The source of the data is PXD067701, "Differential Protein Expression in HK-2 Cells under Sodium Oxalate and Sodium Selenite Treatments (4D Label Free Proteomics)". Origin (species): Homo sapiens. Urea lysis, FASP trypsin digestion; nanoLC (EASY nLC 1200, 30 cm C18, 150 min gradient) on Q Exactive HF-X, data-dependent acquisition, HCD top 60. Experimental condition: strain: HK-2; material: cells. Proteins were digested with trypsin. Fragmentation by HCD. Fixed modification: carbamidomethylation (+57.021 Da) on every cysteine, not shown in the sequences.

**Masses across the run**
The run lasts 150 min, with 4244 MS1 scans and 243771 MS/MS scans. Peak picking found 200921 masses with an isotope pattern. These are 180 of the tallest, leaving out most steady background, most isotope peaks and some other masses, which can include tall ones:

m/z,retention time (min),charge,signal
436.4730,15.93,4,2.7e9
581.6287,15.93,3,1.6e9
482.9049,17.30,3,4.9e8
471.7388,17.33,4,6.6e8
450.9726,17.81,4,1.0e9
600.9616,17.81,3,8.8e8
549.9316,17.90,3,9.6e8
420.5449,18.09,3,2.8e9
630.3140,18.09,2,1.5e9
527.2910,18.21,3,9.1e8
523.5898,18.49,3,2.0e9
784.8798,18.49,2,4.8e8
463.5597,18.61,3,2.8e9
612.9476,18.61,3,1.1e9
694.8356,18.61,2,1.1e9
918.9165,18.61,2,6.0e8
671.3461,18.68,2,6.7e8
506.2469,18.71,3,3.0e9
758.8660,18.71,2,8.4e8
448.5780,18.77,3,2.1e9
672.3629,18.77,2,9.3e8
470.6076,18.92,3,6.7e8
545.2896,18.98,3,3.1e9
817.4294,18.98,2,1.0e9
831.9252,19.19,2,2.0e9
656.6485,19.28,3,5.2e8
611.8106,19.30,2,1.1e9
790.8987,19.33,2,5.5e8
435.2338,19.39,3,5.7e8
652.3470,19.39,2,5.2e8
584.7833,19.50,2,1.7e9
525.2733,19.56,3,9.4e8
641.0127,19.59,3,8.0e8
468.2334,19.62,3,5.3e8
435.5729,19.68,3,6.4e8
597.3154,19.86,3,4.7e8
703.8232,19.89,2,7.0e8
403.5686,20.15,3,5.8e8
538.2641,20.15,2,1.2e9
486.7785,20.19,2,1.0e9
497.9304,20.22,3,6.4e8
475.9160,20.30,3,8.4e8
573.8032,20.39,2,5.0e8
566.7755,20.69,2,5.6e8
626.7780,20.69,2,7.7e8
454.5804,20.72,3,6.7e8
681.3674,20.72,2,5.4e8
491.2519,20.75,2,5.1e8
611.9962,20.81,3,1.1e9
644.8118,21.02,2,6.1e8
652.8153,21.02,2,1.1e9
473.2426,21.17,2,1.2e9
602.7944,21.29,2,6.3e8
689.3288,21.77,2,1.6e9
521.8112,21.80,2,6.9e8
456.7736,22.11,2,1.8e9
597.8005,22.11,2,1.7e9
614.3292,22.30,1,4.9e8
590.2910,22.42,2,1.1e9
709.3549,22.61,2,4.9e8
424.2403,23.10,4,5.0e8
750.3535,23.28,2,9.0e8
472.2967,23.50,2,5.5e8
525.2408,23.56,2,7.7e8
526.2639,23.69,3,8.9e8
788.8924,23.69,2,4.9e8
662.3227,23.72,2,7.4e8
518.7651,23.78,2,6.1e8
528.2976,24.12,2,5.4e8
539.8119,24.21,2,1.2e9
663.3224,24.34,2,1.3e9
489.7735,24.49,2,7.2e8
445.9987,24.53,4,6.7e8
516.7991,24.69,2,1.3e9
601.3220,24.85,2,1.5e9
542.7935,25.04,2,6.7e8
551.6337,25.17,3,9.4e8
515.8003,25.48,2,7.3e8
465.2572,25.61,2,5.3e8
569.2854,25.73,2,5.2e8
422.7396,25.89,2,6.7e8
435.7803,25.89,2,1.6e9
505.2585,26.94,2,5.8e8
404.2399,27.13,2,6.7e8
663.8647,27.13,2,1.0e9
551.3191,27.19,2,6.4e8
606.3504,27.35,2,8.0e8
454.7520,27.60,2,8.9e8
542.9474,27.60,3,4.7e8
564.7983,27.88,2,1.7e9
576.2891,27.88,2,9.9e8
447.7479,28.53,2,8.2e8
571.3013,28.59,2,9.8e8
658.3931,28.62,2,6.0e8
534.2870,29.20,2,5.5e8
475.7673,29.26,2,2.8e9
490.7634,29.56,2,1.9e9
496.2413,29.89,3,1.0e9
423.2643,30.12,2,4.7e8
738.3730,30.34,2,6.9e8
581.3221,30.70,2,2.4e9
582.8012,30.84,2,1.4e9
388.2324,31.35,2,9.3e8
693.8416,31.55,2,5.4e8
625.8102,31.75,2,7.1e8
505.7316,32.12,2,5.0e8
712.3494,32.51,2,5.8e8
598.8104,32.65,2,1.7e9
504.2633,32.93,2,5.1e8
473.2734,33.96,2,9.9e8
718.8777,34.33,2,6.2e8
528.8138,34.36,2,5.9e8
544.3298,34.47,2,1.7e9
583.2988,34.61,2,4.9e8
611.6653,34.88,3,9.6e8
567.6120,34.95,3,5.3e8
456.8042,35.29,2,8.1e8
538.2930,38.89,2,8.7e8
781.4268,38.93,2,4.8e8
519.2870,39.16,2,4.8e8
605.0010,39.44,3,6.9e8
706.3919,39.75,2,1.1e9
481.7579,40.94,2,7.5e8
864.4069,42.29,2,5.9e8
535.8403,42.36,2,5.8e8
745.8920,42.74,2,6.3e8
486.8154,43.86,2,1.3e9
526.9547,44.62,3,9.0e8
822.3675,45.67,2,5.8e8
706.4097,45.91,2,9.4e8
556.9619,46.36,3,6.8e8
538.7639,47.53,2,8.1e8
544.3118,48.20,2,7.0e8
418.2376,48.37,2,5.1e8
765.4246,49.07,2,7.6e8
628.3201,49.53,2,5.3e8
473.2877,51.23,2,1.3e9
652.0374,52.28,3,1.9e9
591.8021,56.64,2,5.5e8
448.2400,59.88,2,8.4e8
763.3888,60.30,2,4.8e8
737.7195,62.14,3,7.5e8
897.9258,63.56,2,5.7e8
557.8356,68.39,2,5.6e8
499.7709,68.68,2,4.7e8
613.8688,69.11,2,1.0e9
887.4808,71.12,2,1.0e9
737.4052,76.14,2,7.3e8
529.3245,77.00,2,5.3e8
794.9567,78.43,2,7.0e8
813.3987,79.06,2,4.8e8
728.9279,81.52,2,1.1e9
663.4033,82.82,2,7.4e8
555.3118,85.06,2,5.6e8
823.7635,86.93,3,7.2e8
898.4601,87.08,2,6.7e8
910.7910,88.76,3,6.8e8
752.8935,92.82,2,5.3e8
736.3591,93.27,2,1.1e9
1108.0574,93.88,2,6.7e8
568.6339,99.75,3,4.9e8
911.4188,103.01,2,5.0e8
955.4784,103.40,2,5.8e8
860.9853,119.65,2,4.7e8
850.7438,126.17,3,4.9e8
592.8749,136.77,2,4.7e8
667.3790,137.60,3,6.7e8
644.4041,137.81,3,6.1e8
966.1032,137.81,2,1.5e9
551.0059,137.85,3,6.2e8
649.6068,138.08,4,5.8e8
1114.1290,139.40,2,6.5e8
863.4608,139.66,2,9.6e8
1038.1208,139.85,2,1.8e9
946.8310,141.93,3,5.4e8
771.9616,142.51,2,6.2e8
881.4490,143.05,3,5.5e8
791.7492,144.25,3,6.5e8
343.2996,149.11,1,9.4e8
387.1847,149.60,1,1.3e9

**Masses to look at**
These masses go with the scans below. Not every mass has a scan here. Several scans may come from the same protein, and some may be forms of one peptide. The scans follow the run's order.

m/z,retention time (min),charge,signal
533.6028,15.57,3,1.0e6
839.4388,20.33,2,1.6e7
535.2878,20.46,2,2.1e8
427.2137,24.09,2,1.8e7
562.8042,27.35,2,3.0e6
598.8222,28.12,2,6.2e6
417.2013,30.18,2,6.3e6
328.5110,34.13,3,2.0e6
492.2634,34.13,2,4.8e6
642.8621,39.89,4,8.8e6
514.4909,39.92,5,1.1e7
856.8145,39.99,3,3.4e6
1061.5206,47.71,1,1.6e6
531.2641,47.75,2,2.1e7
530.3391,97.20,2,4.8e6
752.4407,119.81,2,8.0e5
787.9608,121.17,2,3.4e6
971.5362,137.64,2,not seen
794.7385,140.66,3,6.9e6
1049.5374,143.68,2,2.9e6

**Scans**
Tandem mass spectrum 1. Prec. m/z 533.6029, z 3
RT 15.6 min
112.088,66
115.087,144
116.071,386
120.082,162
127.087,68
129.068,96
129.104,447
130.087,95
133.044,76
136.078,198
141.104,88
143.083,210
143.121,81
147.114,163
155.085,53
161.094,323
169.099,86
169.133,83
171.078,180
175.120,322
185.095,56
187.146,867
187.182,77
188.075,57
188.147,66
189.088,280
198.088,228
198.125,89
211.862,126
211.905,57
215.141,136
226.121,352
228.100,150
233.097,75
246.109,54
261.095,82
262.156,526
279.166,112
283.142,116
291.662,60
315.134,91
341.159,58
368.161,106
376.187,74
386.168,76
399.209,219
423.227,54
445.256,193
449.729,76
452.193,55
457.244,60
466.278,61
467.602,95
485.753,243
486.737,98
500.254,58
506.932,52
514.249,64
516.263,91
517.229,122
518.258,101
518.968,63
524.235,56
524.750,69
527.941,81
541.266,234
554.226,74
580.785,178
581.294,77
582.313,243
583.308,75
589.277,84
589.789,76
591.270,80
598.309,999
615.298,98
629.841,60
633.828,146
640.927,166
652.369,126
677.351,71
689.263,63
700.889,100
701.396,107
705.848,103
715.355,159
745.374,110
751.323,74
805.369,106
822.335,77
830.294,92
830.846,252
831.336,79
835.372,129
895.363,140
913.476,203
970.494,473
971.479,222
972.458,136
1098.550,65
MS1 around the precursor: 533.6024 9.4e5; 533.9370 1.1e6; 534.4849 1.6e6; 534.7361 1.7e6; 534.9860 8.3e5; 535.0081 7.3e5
Fragment ions: 112.09 immonium R-NH3, 136.08 immonium Y, 161.09 a2, 171.08 b2-H2O, 175.12 y1, 189.09 b2, 226.12 int(GPA), 228.10 b3-H2O, 246.11 b3, 283.14 y5-NH3 2+, 291.66 y5 2+, 315.13 b4-H2O, 386.17 b5-H2O, 445.26 y4, 457.24 y8 2+, 485.75 y9 2+, 541.27 y10-NH3 2+, 582.31 y5, 589.79 y11-NH3 2+, 598.31 y11 2+, 633.83 y12 2+, 677.35 y13 2+, 705.85 y14 2+, 745.37 y6, 913.48 y8, 970.49 y9, 1098.55 y10
Putative peptide: STGSAPQGPAYHGVNR - secure, 99%

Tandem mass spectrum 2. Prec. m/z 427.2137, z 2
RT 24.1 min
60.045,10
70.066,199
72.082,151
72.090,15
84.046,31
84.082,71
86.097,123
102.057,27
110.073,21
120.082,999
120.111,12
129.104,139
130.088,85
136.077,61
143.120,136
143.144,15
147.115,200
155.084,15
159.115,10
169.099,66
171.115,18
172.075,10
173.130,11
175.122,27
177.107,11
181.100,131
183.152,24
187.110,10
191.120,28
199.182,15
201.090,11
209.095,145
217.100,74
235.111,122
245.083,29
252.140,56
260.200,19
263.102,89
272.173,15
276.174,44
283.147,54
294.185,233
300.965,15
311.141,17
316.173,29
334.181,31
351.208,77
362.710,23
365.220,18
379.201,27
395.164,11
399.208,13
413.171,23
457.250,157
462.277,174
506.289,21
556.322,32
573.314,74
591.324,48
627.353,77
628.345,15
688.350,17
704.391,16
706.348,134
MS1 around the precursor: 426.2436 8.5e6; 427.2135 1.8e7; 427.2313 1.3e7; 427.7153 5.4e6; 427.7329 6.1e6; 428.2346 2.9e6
Fragment ions: 70.07 immonium P, 84.05 immonium E-H2O, 84.08 immonium K-NH3, 102.06 immonium E, 120.08 immonium F, 129.10 y1-H2O, 130.09 y1-NH3, 147.12 y1, 169.10 int(PA), 235.11 a2, 276.17 y2-H2O, 294.19 y2, 365.22 y3, 413.17 int(DEPA), 462.28 y4, 573.31 y5-H2O, 591.32 y5, 706.35 y6
Putative peptide: FDEPAFK - secure, 99%

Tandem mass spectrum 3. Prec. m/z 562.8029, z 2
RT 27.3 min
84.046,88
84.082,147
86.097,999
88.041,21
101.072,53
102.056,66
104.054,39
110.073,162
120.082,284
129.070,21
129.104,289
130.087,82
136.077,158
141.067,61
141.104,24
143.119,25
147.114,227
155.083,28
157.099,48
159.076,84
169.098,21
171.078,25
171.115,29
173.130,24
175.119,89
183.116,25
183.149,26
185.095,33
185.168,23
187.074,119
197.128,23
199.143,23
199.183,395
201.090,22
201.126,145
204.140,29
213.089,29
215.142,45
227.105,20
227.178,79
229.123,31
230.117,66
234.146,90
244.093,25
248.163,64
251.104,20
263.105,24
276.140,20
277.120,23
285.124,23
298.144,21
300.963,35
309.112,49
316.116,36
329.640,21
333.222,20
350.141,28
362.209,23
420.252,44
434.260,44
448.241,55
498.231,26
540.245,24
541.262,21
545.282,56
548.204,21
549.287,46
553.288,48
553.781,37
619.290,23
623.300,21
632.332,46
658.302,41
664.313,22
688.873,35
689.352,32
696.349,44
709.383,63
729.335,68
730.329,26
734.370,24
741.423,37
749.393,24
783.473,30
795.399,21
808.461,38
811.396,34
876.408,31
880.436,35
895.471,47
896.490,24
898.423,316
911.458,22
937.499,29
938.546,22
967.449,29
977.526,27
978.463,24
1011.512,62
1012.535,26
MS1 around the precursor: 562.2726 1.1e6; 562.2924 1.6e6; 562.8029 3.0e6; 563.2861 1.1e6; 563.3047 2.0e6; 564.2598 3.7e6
Fragment ions: 84.05 immonium E-H2O, 84.08 immonium K-NH3, 86.10 immonium L/I, 88.04 immonium D, 102.06 immonium E, 120.08 immonium F, 129.10 y1-H2O, 130.09 y1-NH3, 147.11 y1, 173.13 int(IS-CO), 183.12 int(IS-H2O), 199.18 a2, 201.13 int(IS), 227.18 b2, 234.15 y2, 263.11 int(DF), 277.12 int(FE), 333.22 y3, 420.25 y4, 549.29 y5, 553.78 parent-H2O 2+, 696.35 y6, 811.40 y7, 898.42 y8, 978.46 b9, 1011.51 y9
Putative peptide: IISDFESVSK - secure, 99%

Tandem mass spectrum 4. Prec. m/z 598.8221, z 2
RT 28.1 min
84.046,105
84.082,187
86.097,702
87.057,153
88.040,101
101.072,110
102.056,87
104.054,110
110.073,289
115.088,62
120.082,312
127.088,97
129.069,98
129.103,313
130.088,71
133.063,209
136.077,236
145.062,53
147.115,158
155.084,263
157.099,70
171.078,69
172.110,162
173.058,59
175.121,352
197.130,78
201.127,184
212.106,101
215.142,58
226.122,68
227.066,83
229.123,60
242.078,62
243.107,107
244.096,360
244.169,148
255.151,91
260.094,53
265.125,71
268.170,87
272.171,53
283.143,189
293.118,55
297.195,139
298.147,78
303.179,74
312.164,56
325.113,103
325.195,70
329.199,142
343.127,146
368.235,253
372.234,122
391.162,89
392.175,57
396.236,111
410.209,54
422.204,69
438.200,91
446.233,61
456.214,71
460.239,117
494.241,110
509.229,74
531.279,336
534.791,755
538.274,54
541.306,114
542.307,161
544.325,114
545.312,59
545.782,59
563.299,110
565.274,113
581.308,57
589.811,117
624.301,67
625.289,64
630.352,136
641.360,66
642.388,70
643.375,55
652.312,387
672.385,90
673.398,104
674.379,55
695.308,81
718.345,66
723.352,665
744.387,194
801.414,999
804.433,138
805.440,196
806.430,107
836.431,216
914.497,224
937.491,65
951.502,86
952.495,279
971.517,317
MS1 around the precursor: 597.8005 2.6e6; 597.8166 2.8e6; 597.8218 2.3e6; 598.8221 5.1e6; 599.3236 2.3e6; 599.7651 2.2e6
Fragment ions: 86.10 immonium L/I, 87.06 immonium N, 101.07 a2, 104.05 immonium M, 129.07 b2, 175.12 y1, 212.11 int(GPG), 226.12 b3, 255.15 y2-NH3, 268.17 int(PGL), 272.17 y2, 283.14 b4, 312.16 y3-NH3, 329.20 y3, 368.24 a5, 396.24 b5, 460.24 y4, 531.28 y5, 534.79 y11 2+, 563.30 y12 2+, 589.81 parent-H2O 2+, 630.35 y6, 744.39 y7, 801.41 y8, 914.50 y9, 971.52 y10
Putative peptide: AGPGLGNVAMGPR - secure, 99%

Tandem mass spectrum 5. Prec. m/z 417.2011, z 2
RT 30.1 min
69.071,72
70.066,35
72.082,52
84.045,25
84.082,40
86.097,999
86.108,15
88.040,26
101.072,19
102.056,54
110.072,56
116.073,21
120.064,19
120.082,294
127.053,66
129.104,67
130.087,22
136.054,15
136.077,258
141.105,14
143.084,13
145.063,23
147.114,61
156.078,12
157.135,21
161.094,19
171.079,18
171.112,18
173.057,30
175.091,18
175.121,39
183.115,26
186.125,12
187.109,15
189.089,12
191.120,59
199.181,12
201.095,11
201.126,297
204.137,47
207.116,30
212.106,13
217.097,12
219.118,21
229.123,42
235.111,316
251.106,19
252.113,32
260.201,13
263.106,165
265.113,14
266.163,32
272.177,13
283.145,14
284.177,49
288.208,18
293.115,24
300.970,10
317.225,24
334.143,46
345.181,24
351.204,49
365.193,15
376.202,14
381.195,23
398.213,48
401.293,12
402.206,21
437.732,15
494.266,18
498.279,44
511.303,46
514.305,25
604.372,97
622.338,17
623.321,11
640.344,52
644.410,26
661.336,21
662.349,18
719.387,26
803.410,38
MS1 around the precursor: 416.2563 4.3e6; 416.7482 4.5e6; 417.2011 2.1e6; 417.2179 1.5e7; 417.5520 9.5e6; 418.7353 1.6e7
Fragment ions: 84.08 immonium K-NH3, 88.04 immonium D, 120.08 immonium F, 129.10 y1-H2O, 130.09 y1-NH3, 136.08 immonium Y, 145.06 a2, 147.11 y1, 173.06 b2, 186.13 y2-H2O, 187.11 y2-NH3, 204.14 y2, 351.20 y3, 498.28 y4, 661.34 y5
Putative peptide: GDYFFGK - favoured, 80%

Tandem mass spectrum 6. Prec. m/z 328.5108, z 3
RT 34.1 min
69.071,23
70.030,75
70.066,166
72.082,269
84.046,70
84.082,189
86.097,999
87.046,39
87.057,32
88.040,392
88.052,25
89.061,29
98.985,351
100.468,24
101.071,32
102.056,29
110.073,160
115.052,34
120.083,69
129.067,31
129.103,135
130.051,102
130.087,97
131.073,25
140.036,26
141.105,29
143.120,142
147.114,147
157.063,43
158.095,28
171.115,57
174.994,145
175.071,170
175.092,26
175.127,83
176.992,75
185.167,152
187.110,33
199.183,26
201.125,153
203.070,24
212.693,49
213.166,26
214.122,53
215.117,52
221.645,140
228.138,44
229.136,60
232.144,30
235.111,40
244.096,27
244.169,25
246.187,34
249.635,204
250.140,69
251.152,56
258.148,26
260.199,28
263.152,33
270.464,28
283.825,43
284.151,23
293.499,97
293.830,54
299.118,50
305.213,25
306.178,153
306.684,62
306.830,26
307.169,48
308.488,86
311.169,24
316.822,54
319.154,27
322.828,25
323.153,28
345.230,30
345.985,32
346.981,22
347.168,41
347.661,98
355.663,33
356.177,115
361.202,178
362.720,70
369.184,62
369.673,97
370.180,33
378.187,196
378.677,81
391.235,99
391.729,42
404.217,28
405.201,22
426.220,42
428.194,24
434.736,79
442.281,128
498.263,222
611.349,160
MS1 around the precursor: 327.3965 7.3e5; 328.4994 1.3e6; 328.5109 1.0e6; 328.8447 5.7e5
Fragment ions: 86.10 immonium L/I, 88.04 a1, 110.07 immonium H, 158.10 y1-NH3, 175.07 a2, 203.07 b2, 249.64 y3 2+, 258.15 int(SGL), 306.18 y4 2+, 361.20 y2, 362.72 y5 2+, 391.24 y6 2+, 405.20 b7 2+, 498.26 y3, 611.35 y4
Putative peptide: DSGLLHWR - secure, 99%

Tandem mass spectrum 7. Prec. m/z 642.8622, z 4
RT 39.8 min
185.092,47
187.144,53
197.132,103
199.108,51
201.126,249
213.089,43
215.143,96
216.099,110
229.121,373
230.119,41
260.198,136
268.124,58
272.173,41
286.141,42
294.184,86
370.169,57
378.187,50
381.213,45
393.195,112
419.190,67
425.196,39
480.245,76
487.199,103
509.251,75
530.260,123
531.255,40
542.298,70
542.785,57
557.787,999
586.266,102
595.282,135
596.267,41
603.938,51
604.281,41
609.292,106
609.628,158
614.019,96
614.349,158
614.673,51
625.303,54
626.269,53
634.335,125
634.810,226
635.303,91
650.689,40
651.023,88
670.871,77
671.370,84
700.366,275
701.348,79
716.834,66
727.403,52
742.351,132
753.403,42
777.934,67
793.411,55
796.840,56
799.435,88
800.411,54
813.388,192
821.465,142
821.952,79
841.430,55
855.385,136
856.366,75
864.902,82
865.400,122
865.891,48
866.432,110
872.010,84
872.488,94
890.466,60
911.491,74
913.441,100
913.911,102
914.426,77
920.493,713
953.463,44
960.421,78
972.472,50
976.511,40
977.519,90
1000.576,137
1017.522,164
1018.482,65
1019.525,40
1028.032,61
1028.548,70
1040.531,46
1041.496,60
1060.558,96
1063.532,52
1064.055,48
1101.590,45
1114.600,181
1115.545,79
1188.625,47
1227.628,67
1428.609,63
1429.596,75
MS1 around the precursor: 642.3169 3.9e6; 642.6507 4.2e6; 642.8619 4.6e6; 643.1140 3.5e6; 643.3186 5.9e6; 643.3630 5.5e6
Fragment ions: 201.13 a2, 229.12 b2, 286.14 int(PTS), 557.79 y9 2+, 614.02 y16 3+, 614.35 y10 2+, 670.87 y11 2+, 671.37 y11 2+ iso1, 777.93 y13 2+, 821.47 y14 2+, 872.49 y7-H2O, 911.49 y16-H2O 2+, 977.52 y8, 1114.60 y9, 1115.55 b11, 1188.63 b22-H2O 2+
Putative peptide: VEITASQPTSTIILHSHHLQISR - probable, 90%

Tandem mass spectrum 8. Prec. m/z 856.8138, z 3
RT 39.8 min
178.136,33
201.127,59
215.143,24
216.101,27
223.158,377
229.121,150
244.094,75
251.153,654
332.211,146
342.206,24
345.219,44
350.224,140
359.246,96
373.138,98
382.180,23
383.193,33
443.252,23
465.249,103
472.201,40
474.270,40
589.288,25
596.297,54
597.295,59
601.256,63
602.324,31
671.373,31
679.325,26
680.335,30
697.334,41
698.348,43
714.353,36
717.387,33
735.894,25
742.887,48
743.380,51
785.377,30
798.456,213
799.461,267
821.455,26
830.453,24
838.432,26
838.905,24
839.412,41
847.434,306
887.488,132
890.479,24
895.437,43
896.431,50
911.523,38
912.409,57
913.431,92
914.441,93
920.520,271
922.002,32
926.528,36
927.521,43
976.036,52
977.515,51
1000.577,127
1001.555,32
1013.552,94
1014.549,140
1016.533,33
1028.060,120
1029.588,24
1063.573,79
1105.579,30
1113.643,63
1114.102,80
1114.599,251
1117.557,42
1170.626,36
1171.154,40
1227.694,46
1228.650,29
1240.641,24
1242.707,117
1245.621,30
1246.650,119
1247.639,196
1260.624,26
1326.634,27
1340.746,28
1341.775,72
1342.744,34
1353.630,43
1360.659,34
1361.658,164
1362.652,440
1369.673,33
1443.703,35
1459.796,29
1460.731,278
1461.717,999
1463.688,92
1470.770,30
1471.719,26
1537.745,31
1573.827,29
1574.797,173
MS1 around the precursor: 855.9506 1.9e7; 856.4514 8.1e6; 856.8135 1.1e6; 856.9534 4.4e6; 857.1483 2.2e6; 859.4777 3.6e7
The same neutral mass as scan 7, in a different charge state and at about the same time. Recurring here: scan 7's b2, y8, y9 and y14 2+.
Fragment ions: 201.13 a2, 229.12 b2, 342.21 b3, 443.25 b4, 821.46 y14 2+, 890.48 y7, 911.52 y16-H2O 2+, 920.52 y16 2+, 976.04 y17-NH3 2+, 977.52 y8, 1028.06 y18 2+, 1063.57 y19 2+, 1105.58 y20-NH3 2+, 1114.10 y20 2+, 1114.60 y9, 1170.63 y21 2+, 1227.69 y10, 1228.65 b12, 1340.75 y11
Putative peptide: VEITASQPTSTIILHSHHLQISR - secure, 99%

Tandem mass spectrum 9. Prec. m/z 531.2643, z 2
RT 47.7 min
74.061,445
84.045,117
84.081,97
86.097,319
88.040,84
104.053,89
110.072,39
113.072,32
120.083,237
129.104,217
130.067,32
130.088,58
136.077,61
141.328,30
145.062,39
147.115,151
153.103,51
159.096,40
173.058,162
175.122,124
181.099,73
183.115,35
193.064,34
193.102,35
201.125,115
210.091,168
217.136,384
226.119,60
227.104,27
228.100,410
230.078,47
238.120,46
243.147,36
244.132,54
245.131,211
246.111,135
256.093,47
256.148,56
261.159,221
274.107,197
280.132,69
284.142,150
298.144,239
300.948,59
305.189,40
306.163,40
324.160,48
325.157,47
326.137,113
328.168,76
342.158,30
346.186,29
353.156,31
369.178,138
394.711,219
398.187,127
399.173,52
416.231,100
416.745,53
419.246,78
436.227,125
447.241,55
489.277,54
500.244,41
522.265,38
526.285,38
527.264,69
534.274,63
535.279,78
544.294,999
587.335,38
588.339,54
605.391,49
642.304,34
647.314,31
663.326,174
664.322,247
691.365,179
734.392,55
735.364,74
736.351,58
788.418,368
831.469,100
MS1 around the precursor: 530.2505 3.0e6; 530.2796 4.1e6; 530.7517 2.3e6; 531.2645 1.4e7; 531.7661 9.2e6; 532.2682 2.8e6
Fragment ions: 74.06 immonium T, 84.08 immonium K-NH3, 88.04 a1, 120.08 immonium F, 129.10 y1-H2O, 130.09 y1-NH3, 145.06 a2, 147.12 y1, 159.10 immonium W, 173.06 b2, 243.15 y2-H2O, 244.13 y2-NH3, 246.11 a3, 256.09 b3-H2O, 261.16 y2, 274.11 b3, 346.19 y5 2+, 394.71 y6 2+, 398.19 int(PWN), 436.23 y7-H2O 2+, 447.24 y3, 526.29 y4-H2O, 527.26 y4-NH3, 544.29 y4, 691.37 y5, 788.42 y6
Putative peptide: DGTPFPWNK - secure, 99%

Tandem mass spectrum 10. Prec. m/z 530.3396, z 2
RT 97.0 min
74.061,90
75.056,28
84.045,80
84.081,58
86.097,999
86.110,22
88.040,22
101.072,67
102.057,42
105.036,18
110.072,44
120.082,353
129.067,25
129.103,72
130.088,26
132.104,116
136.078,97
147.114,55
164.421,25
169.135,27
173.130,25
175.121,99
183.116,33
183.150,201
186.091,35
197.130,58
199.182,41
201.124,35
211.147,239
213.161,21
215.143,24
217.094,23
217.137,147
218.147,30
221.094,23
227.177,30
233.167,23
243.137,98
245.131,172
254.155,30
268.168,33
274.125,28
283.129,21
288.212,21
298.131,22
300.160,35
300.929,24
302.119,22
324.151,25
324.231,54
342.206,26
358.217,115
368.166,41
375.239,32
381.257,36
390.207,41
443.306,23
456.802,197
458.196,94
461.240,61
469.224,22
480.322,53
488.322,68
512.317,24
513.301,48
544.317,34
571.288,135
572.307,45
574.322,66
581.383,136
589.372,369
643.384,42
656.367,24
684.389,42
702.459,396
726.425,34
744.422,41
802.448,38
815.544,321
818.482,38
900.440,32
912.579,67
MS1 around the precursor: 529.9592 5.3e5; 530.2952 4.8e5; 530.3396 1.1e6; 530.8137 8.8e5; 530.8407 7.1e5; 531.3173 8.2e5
Fragment ions: 74.06 immonium T, 86.10 immonium L/I, 120.08 immonium F, 173.13 int(TV-CO), 175.12 y1, 183.12 int(TV-H2O), 183.15 int(PL-CO), 197.13 int(IT-H2O), 199.18 int(LI-CO), 201.12 int(TV), 211.15 int(PL), 215.14 int(IT), 217.14 a2, 227.18 int(LI), 245.13 b2, 324.23 int(PLI), 358.22 b3, 375.24 y3, 456.80 y8 2+, 488.32 y4, 589.37 y5, 702.46 y6, 815.54 y7
Putative peptide: FPLITITVR - secure, 99%

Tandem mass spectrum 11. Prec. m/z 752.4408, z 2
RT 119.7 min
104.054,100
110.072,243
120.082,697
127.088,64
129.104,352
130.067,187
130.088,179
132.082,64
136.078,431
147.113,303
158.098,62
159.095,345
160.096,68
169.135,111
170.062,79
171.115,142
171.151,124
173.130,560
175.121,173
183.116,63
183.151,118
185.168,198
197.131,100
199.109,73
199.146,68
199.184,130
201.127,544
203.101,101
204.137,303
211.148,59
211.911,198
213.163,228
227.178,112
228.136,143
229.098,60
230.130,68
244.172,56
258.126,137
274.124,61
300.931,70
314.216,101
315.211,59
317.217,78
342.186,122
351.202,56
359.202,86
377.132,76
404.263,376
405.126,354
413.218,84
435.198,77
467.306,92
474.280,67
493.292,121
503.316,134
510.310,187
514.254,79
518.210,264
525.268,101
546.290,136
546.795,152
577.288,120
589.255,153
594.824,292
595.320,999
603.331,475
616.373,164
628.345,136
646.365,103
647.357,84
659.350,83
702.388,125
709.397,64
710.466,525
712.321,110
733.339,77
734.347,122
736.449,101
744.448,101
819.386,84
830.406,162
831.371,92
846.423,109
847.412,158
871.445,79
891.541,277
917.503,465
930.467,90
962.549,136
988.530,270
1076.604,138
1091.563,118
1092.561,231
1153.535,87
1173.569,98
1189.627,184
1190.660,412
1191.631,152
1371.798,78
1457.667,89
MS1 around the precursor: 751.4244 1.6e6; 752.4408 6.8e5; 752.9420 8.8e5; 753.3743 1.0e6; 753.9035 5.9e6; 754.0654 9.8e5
Fragment ions: 120.08 immonium F, 129.10 y1-H2O, 130.09 y1-NH3, 147.11 y1, 173.13 a2, 183.12 b2-H2O, 201.13 b2, 204.14 y2, 317.22 y3, 503.32 y5, 525.27 b5-NH3, 595.32 b6-H2O, 744.45 y7, 871.45 b8-NH3, 891.54 y8, 962.55 y9, 1076.60 y10, 1190.66 y11
Putative peptide: SLINNAFQLVSIGK - secure, 99%

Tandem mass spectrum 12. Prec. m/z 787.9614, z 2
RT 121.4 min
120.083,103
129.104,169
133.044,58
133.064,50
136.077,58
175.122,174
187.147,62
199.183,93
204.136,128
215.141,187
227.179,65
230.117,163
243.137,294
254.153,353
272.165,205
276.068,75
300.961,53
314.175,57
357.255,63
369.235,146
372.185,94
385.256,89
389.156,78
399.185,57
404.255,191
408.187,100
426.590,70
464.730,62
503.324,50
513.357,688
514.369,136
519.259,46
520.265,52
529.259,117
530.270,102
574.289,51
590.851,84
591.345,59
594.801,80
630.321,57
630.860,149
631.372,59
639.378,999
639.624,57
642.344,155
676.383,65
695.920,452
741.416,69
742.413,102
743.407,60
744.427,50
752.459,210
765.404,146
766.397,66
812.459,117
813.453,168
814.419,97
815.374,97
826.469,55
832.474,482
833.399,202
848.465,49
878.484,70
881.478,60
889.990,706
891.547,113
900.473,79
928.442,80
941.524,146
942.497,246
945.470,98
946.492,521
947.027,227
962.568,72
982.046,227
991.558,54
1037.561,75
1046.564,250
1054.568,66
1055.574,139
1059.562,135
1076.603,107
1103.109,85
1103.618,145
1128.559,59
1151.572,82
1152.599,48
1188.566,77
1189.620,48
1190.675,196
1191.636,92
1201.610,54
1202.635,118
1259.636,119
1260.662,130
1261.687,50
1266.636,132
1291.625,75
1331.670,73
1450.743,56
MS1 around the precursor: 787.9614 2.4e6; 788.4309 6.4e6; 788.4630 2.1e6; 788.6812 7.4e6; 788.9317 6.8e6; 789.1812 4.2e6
Against scan 11, the neutral mass is about 71.04 Da heavier. The peaks in common include scan 11's y2, y5, y8, y9, y10 and y11. Shifted by that mass: scan 11's b2 to 272.17 (b3 here).
Fragment ions: 120.08 immonium F, 129.10 y1-H2O, 204.14 y2, 254.15 b3-H2O, 272.17 b3, 357.26 a4, 385.26 b4, 404.26 y4, 503.32 y5, 814.42 b8-NH3, 891.55 y8, 942.50 b9-NH3, 962.57 y9, 1054.57 b10-H2O, 1055.57 b10-NH3, 1076.60 y10, 1190.68 y11
Putative peptide: ASLINNAFQLVSIGK - probable, 90%
Probably co-isolated: IEEFLEAVLCPPR/2 at m/z 786.92, with 175.12 y1, 243.14 b2, 529.26 y4, 642.34 y5, 741.42 y6, 812.46 y7

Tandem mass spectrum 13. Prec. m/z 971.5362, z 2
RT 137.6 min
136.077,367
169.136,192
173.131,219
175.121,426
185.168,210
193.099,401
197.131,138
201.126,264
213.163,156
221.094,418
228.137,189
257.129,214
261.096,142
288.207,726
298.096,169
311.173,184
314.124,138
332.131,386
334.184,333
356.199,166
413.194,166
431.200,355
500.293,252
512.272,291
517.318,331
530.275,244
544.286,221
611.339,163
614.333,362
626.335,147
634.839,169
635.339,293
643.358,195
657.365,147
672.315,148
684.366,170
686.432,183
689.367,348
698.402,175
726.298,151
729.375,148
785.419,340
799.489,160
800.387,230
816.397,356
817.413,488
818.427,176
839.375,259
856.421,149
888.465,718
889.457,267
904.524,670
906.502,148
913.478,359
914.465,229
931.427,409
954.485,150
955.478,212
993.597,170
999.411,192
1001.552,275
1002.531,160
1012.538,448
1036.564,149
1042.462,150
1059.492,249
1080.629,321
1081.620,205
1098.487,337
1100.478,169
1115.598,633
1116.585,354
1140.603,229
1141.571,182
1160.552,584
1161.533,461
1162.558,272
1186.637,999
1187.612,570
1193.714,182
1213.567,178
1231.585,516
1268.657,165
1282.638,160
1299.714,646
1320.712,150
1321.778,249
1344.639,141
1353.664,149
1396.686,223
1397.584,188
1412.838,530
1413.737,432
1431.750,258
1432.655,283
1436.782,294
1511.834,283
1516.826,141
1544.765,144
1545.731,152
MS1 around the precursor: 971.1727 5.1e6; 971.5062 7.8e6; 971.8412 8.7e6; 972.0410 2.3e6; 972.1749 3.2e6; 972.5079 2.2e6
Fragment ions: 175.12 y1, 257.13 int(AQG), 261.10 b2, 314.12 b3-H2O, 332.13 b3, 413.19 b4-H2O, 431.20 b4, 500.29 y5-NH3, 517.32 y5, 530.28 b5, 614.33 y6-H2O, 643.36 b6, 689.37 y7, 698.40 y14-NH3 2+, 888.47 y9, 1001.55 y10, 1115.60 y11, 1186.64 y12, 1299.71 y13
Putative peptide: EMAVVLLANLAQGDSLAAR - secure, 99%

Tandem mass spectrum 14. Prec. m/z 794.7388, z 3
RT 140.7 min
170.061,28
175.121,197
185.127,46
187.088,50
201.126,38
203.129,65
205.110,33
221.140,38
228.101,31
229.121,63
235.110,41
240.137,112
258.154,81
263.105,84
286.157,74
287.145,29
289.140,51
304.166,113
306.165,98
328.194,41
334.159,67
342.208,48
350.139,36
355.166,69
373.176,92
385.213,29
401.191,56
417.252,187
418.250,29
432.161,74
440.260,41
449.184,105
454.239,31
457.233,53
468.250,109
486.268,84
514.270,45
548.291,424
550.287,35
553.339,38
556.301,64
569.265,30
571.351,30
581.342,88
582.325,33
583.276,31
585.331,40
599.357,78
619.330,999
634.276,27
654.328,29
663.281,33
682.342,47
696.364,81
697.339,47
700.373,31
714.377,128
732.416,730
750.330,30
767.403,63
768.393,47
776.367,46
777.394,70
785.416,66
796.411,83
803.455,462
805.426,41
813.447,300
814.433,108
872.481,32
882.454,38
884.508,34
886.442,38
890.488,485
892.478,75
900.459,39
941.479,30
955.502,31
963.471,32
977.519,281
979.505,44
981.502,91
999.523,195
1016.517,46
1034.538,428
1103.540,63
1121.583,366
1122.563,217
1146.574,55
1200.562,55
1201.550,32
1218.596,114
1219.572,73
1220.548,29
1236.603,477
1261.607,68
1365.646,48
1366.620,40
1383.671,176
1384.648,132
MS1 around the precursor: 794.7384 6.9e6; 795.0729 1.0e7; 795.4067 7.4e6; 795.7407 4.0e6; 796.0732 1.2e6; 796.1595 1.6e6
Fragment ions: 175.12 y1, 201.13 a2, 229.12 b2, 342.21 b3, 373.18 int(EGSV), 457.23 b4, 585.33 b5, 696.36 b6-NH3, 796.41 b7-H2O, 814.43 b7, 872.48 y7-H2O, 890.49 y7, 977.52 y8, 1016.52 y9-H2O, 1034.54 y9, 1146.57 y10-NH3, 1261.61 y11-NH3, 1384.65 b12-H2O
Putative peptide: DLIDKQTWTDEGSVSERMLR selected as M+3 - favoured, 80%

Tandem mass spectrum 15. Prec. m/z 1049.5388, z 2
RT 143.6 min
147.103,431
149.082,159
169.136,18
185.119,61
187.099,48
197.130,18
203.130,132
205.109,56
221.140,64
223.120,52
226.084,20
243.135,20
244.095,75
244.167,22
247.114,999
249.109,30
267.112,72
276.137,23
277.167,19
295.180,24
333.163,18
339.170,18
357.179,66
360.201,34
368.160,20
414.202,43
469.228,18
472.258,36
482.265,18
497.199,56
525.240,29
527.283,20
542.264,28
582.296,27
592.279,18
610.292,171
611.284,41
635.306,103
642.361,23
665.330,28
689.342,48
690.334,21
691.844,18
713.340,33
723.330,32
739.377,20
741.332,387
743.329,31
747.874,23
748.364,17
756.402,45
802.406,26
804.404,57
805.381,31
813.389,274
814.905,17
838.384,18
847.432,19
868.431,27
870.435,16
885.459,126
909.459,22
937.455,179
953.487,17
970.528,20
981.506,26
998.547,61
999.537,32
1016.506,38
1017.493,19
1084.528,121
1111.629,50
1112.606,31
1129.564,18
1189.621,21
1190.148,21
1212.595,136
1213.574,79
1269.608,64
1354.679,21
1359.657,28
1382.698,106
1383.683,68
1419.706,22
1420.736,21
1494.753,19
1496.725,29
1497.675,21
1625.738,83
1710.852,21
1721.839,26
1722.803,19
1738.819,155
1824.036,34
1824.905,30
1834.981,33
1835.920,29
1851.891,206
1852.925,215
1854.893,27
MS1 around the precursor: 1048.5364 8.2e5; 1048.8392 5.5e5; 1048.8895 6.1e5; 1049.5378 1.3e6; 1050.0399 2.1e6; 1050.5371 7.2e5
Fragment ions: 169.14 int(PV-CO), 197.13 int(PV), 226.08 int(NE-H2O), 243.14 int(EI), 244.10 int(NE), 247.11 y2, 267.11 b2, 276.14 int(FQ), 339.17 int(LNE-H2O), 357.18 int(LNE), 360.20 y3, 368.16 b3, 414.20 int(GLNE), 472.26 int(PVFQ), 497.20 b4, 582.30 a5, 592.28 b5-H2O, 610.29 b5, 635.31 b11 2+, 691.84 b12 2+, 713.34 a6, 723.33 b6-H2O, 741.33 b6, 813.39 b14 2+, 838.38 b7, 909.46 a8, 937.46 b8, 1084.53 b9, 1212.60 b10, 1269.61 b11, 1382.70 b12, 1496.73 b13, 1721.84 b15-NH3
Putative peptide: HETEIMPVFQGLNELIPM - secure, 99%

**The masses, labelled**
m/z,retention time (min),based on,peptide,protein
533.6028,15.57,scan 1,STGSAPQGPAYHGVNR,ARID1A
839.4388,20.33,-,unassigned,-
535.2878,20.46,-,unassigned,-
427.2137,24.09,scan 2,FDEPAFK,ERAP1 (or a close relative)
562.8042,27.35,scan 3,IISDFESVSK,ERAP1
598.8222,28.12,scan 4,AGPGLGNVAMGPR,ARID1A
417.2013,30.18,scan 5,GDYFFGK (uncertain),"ERAP1, if the peptide is right"
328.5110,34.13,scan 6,DSGLLHWR,ARID1A
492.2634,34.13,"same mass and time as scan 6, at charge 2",DSGLLHWR,ARID1A
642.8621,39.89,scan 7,VEITASQPTSTIILHSHHLQISR,ERAP1
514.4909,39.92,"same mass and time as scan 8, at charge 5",VEITASQPTSTIILHSHHLQISR,ERAP1
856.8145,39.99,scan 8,VEITASQPTSTIILHSHHLQISR,ERAP1
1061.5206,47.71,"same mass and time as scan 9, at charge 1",DGTPFPWNK,ERAP1
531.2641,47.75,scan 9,DGTPFPWNK,ERAP1
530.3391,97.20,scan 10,FPLITITVR,ERAP1
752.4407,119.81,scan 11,SLINNAFQLVSIGK,ERAP1
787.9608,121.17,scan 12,ASLINNAFQLVSIGK,ERAP1
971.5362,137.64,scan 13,EMAVVLLANLAQGDSLAAR,ARID1A
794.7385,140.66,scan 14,DLIDKQTWTDEGSVSERMLR selected as M+3 (uncertain),"ERAP1, if the peptide is right"
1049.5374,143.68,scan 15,HETEIMPVFQGLNELIPM,ERAP1

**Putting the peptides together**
- Scans 1, 4, 6 and 13: 4 peptides of AT-rich interactive domain-containing protein 1A (ARID1A, O14497). These scans cover residues 1264-1276, 1513-1528, 1838-1845 and 2165-2183 of its 2285 residues.
- Scans 2, 3, 7, 8, 9, 10, 11, 12 and 15: 8 peptides of Endoplasmic reticulum aminopeptidase 1 (ERAP1, Q9NZ08). These scans cover residues 43-51, 82-104, 194-200, 250-259, 530-538, 637-651 and 666-683 of its 941 residues. 1 of the peptides could also come from a close relative. Scans 5 and 14 may belong here too.